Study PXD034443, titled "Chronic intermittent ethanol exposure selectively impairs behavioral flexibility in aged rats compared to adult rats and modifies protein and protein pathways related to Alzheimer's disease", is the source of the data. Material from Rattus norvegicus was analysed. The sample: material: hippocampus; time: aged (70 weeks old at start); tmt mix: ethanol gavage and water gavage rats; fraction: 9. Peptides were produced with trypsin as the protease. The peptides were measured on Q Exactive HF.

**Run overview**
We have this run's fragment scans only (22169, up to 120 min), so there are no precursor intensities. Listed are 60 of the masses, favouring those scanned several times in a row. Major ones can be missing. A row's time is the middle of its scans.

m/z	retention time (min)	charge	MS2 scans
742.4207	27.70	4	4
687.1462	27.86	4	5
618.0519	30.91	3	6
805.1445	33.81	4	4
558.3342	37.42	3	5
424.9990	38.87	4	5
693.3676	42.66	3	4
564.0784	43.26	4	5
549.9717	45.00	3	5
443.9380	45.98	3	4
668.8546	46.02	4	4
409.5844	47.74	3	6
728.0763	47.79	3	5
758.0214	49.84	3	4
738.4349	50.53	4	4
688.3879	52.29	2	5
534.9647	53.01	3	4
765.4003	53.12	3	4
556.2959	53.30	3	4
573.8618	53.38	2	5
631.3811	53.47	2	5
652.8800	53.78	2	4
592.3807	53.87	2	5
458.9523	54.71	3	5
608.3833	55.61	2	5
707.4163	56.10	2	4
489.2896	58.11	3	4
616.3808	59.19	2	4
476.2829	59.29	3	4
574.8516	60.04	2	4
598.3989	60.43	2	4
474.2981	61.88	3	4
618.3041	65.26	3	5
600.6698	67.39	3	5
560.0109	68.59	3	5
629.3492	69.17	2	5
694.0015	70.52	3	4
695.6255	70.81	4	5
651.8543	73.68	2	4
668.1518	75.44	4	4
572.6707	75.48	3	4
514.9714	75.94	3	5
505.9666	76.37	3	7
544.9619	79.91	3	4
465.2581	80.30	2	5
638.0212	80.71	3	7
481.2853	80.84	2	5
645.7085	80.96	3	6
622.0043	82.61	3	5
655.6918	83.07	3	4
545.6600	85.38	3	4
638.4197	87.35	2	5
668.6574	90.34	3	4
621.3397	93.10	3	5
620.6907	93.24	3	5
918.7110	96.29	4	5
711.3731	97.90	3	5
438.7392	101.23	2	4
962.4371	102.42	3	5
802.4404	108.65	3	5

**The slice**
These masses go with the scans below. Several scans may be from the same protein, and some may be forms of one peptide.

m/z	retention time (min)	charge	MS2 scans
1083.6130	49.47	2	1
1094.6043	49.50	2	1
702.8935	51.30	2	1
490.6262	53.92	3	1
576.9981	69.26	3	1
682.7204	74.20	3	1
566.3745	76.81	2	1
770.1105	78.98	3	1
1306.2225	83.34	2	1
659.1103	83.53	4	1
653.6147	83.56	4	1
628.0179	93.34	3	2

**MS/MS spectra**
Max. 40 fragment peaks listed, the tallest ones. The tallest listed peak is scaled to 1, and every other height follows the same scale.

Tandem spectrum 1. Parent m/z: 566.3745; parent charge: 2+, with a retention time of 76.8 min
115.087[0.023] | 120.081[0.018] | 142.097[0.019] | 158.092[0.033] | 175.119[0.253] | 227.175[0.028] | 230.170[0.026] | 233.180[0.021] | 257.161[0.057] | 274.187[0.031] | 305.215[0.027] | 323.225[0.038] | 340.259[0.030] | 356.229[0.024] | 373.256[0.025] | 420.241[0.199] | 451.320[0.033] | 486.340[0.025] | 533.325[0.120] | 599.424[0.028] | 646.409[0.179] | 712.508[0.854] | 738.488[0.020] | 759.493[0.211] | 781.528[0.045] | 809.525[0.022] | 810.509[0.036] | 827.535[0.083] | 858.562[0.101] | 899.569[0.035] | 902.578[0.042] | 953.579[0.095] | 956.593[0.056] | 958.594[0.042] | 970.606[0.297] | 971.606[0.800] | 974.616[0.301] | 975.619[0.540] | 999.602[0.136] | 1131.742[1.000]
Candidate peptides: {"[+304.2071]-N[+0.9840]LILVVR": "high, 99%"}
Protein: Clathrin heavy chain 1 (Cltc, P11442)
Assignments: y1-17 158.092 | y1 175.119 | y2-17 257.161 | y2 274.187 | cleaved tag 305.215 | internal LIL 340.259 | y3-17 356.229 | y3 373.256 | b1 420.241 | y4 486.340 | b2 533.325 | y5 599.424 | b3 646.409 | y6 712.508 | b4 759.493 | b5 858.562 | parent 1131.742

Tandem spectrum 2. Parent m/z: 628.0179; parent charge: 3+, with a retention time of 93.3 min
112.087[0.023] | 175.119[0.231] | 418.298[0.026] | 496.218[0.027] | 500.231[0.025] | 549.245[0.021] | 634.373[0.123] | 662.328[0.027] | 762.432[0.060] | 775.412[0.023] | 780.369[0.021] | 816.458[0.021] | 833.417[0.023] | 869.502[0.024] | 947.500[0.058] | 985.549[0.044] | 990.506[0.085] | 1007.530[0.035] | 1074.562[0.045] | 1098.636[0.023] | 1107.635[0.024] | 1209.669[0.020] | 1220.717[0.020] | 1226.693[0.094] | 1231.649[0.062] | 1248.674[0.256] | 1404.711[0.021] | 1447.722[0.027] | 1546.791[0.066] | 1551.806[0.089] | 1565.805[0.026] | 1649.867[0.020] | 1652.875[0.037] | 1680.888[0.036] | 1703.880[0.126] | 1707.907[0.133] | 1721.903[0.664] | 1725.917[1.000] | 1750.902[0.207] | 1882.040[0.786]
Candidate peptides: {"[+304.2071]-LTDQLPLIIVC[+57.0215]DR with a sodium ion in place of a proton (+21.982 Da); the site is not settled": "fairly high, 90%"}
Protein: Clathrin heavy chain 1 (Cltc, P11442)
Assignments: R-17 immonium 112.087 | y1 175.119 | b1 418.298 | y4 549.245 | y5 662.328 | y6 775.412 | y8 985.549 | y9 1098.636 | b7 1107.635 | y10-17 1209.669 | b8 1220.717 | y10 1226.693 | y12-17 1447.722 | parent 1882.040

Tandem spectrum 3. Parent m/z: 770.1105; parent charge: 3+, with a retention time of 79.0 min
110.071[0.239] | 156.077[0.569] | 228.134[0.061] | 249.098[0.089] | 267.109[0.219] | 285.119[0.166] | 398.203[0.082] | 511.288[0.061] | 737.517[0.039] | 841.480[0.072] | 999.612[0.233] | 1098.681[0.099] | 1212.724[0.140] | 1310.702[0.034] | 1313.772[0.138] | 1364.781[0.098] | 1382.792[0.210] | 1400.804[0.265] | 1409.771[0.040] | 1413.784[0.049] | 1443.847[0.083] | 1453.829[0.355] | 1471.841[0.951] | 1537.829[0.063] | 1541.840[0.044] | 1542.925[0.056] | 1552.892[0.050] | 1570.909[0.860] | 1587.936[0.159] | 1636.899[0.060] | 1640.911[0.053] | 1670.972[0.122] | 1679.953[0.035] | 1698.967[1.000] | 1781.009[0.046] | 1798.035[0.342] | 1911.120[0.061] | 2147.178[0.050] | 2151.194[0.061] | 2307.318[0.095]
Candidate peptides: {"[+304.2071]-K[+304.2071]FDVNTSAVQVLIEH": "high, 99%"}
Protein: Clathrin heavy chain 1 (Cltc, P11442)
Assignments: H immonium 110.071 | y1 156.077 | internal VQ 228.134 | y2-18 267.109 | y2 285.119 | y3 398.203 | y4 511.288 | b1 737.517 | b10-17(2+) 841.480 | b3 999.612 | b4 1098.681 | b5 1212.724 | b6 1313.772 | b7-18 1382.792 | b7 1400.804 | a8 1443.847 | b8-18 1453.829 | b8 1471.841 | b9-18 1552.892 | b9 1570.909 | a10 1670.972 | b10 1698.967 | b11-17 1781.009 | b11 1798.035 | b12 1911.120

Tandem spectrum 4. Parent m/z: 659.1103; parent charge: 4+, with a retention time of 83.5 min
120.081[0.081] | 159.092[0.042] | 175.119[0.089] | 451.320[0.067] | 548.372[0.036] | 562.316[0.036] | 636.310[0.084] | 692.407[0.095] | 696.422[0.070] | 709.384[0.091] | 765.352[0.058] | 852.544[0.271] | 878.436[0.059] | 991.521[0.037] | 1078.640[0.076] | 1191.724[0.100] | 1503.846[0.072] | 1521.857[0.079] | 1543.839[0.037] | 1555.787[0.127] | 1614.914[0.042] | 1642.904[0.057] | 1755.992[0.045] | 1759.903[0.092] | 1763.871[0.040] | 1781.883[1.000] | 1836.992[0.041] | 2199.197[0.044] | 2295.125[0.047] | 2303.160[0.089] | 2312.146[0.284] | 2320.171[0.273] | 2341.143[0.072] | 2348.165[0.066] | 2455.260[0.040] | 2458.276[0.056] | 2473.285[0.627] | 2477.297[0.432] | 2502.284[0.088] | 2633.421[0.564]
Candidate peptides: no reliable match

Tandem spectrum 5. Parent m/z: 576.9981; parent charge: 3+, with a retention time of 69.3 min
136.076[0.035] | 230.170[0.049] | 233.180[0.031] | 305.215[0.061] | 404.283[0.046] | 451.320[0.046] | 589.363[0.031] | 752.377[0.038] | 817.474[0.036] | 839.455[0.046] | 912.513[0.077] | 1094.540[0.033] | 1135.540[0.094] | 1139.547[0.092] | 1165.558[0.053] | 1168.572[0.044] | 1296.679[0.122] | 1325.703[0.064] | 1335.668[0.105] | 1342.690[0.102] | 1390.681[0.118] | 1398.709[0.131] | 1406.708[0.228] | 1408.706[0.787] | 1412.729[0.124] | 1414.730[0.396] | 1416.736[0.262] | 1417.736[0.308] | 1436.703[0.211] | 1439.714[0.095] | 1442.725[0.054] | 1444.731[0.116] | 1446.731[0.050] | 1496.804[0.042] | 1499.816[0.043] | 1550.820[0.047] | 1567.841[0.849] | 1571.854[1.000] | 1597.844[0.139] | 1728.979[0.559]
Candidate peptides: {"[+304.2071]-VANVELYYK[+304.2071], carrying a sodium ion in place of a proton (+21.982 Da) at an undetermined site": "very low, 30%"}
Protein: Clathrin heavy chain 1 (Cltc, P11442), if the peptide is right
Assignments: Y immonium 136.076 | cleaved tag 305.215 | b1 404.283 | y1 451.320 | b3 589.363 | b5 839.455 | y8 1325.703 | parent 1728.979

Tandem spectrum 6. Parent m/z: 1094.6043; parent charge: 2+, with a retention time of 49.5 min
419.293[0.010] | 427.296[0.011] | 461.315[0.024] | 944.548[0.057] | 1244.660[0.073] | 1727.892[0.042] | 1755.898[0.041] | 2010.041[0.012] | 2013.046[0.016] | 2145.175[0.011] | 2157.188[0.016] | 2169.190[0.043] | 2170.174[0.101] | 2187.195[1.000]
Candidate peptides: no confident match

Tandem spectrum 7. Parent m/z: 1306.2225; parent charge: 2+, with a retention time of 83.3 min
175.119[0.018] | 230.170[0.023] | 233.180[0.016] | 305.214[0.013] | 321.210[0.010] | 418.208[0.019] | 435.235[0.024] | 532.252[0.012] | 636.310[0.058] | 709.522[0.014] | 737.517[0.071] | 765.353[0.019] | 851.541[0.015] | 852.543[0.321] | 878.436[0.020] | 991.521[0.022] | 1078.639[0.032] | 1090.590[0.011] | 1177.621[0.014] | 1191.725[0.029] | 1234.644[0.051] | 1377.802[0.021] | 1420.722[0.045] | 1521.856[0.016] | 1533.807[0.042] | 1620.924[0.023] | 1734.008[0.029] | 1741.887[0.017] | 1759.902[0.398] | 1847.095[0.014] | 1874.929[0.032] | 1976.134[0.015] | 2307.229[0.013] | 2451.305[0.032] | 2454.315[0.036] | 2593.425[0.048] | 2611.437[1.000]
Candidate peptides: {"[+304.2071]-K[+304.2071]DPELWGSVLLESNPYR": "high, 99%"}
Protein: Clathrin heavy chain 1 (Cltc, P11442)
Assignments: y1 175.119 | cleaved tag 305.214 | y3-17 418.208 | y3 435.235 | y4-17 532.252 | y5 636.310 | a1 709.522 | b1 737.517 | y6 765.353 | b2 852.543 | y7 878.436 | y8 991.521 | b4 1078.639 | y9 1090.590 | y10 1177.621 | b5 1191.725 | y11 1234.644 | b6 1377.802 | y12 1420.722 | b8 1521.856 | y13 1533.807 | b9 1620.924 | b10 1734.008 | y15-18 1741.887 | y15 1759.902 | b11 1847.095 | y16 1874.929 | b12 1976.134 | parent 2611.437

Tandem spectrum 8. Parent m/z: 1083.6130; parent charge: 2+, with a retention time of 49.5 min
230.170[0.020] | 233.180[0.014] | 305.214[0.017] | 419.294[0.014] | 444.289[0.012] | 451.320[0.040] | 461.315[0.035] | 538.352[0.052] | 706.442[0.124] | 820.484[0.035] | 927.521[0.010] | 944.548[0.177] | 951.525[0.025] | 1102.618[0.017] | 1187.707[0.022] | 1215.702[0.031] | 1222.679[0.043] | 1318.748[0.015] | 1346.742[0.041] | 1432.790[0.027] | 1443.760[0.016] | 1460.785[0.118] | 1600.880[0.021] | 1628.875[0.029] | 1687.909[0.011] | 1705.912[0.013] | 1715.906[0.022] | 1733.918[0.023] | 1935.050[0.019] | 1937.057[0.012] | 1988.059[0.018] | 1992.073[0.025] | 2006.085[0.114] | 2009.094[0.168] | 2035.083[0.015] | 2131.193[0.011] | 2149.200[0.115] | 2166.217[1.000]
Candidate peptides: {"[+304.2071]-RPISADSAIMNPASK[+304.2071]": "high, 99%"}
Protein: Clathrin heavy chain 1 (Cltc, P11442)
Assignments: cleaved tag 305.214 | y1 451.320 | b1 461.315 | y2 538.352 | y4 706.442 | y5 820.484 | b6-17 927.521 | b6 944.548 | y6 951.525 | b8 1102.618 | a9 1187.707 | b9 1215.702 | y9 1222.679 | a10 1318.748 | b10 1346.742 | a11 1432.790 | b11-17 1443.760 | b11 1460.785 | a13 1600.880 | b13 1628.875 | y14-18 1687.909 | y14 1705.912 | b14 1715.906 | parent 2166.217

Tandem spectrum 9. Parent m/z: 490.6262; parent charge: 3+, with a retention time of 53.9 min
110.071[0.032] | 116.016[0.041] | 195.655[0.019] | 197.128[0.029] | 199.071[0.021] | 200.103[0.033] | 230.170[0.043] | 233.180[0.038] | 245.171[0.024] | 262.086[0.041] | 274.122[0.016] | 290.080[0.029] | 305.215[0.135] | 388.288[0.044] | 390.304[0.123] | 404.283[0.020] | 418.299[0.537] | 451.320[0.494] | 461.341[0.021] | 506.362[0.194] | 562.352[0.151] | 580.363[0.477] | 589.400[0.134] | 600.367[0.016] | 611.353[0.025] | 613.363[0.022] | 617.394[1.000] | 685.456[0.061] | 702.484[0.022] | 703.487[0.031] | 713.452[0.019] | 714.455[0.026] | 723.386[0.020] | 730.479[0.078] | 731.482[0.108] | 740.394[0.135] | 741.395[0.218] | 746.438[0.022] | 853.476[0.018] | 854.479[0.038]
Candidate peptides: {"[+304.2071]-IAQLC[+57.0215]EK[+304.2071]": "high, 99%"}
Protein: Clathrin heavy chain 1 (Cltc, P11442)
Assignments: internal AQ 200.103 | internal C[+57.0215]E-28 262.086 | internal LC[+57.0215] 274.122 | internal C[+57.0215]E 290.080 | cleaved tag 305.215 | a1 390.304 | b1 418.299 | y1 451.320 | a2 461.341 | y2-18 562.352 | y2 580.363 | a3 589.400 | b3-17 600.367 | b3 617.394 | a4 702.484 | b4-17 713.452 | b4 730.479 | y3 740.394 | y4 853.476

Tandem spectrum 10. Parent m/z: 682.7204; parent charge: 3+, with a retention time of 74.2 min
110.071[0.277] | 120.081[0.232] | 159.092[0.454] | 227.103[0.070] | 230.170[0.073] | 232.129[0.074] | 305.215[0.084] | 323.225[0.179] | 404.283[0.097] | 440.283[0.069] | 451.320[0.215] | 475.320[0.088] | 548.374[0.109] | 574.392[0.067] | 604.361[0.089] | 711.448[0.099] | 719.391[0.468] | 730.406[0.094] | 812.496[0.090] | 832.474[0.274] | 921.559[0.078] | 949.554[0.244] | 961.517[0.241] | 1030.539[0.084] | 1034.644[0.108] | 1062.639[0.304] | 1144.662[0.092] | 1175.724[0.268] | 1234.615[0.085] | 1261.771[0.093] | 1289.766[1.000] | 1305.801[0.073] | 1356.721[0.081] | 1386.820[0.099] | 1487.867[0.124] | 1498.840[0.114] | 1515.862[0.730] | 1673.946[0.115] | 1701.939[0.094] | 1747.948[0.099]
Candidate peptides: {"[+304.2071]-AVVHTHLLNPEWLVN": "high, 98%"}
Protein: Clathrin heavy chain 1 (Cltc, P11442)
Assignments: H immonium 110.071 | W immonium 159.092 | internal PE 227.103 | y2 232.129 | cleaved tag 305.215 | b2 475.320 | b3 574.392 | b4 711.448 | b5 812.496 | a6 921.559 | b6 949.554 | a7 1034.644 | b7 1062.639 | b8 1175.724 | a9 1261.771 | b9 1289.766 | b10 1386.820 | a11 1487.867 | b11-17 1498.840 | b11 1515.862 | a12 1673.946 | b12 1701.939

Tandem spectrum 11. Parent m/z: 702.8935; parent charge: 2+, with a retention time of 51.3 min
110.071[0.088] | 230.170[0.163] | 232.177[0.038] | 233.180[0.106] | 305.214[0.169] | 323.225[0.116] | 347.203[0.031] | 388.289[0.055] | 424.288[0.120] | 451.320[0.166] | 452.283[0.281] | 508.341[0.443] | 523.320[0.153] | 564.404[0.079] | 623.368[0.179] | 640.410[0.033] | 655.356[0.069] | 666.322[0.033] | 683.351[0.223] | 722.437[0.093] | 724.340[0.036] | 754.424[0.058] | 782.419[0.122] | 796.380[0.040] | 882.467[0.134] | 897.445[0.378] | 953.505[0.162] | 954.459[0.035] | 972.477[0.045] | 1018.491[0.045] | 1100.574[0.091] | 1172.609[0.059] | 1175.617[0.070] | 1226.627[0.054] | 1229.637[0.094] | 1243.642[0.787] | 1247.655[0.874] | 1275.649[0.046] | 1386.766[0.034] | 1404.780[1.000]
Candidate peptides: {"[+304.2071]-FAC[+57.0215]VDGK[+304.2071]": "high, 99%"}
Protein: Clathrin heavy chain 1 (Cltc, P11442)
Assignments: cleaved tag 305.214 | a1 424.288 | y1 451.320 | b1 452.283 | y2 508.341 | b2 523.320 | y3 623.368 | a3 655.356 | b3 683.351 | y4 722.437 | a4 754.424 | b4 782.419 | y5 882.467 | b5 897.445 | y6 953.505 | b6 954.459 | parent 1404.780

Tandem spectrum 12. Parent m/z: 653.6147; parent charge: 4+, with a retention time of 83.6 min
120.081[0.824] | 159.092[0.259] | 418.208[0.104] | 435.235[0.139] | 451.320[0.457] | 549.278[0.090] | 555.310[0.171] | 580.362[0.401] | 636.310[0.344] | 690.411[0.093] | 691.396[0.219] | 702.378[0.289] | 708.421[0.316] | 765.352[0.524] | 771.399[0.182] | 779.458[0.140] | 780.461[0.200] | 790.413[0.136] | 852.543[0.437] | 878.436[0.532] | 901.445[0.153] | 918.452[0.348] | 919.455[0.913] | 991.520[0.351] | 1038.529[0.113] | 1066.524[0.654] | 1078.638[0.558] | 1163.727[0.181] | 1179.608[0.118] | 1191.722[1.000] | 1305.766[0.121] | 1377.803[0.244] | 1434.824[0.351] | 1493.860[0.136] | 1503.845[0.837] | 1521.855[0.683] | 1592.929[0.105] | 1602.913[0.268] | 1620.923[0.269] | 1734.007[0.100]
Same neutral mass as scan 7, in a different charge state and at about the same time. Recurring here: that scan's b8, b9, b10, y3, y5, y6, y7 and y8.
Candidate peptides: {"[+304.2071]-K[+304.2071]DPELWGSVLLESNPYR": "high, 99%"}
Protein: Clathrin heavy chain 1 (Cltc, P11442)
Assignments: W immonium 159.092 | y3-17 418.208 | y3 435.235 | y4 549.278 | y5 636.310 | y6 765.352 | b2 852.543 | y7 878.436 | y8 991.520 | b4 1078.638 | a5 1163.727 | b5 1191.722 | b6 1377.803 | b7 1434.824 | a8 1493.860 | b8-18 1503.845 | b8 1521.855 | a9 1592.929 | b9-18 1602.913 | b9 1620.923 | b10 1734.007

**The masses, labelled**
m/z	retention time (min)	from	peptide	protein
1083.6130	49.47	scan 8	[+304.2071]-RPISADSAIMNPASK[+304.2071]	Cltc
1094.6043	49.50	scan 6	no label	-
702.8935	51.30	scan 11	[+304.2071]-FAC[+57.0215]VDGK[+304.2071]	Cltc
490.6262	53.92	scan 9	[+304.2071]-IAQLC[+57.0215]EK[+304.2071]	Cltc
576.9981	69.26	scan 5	[+304.2071]-VANVELYYK[+304.2071] and a sodium ion in place of a proton (+21.982 Da), position not fixed by the fragments (only a guess)	Cltc, if the peptide is right
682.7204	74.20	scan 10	[+304.2071]-AVVHTHLLNPEWLVN	Cltc
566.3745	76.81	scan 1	[+304.2071]-N[+0.9840]LILVVR	Cltc
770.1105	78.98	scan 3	[+304.2071]-K[+304.2071]FDVNTSAVQVLIEH	Cltc
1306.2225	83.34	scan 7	[+304.2071]-K[+304.2071]DPELWGSVLLESNPYR	Cltc
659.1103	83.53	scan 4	no label	-
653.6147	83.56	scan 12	[+304.2071]-K[+304.2071]DPELWGSVLLESNPYR	Cltc
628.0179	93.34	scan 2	[+304.2071]-LTDQLPLIIVC[+57.0215]DR with a sodium ion in place of a proton (+21.982 Da); the site is not settled	Cltc

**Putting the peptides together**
- Scans 1, 2, 3, 7, 8, 9, 10, 11 and 12: 8 peptides of Clathrin heavy chain 1 (Cltc, P11442). These scans cover residues 64-78, 613-619, 639-653, 768-780, 831-837, 951-967, 1074-1088 and 1258-1264 of its 1675 residues. Scan 5 may belong here too.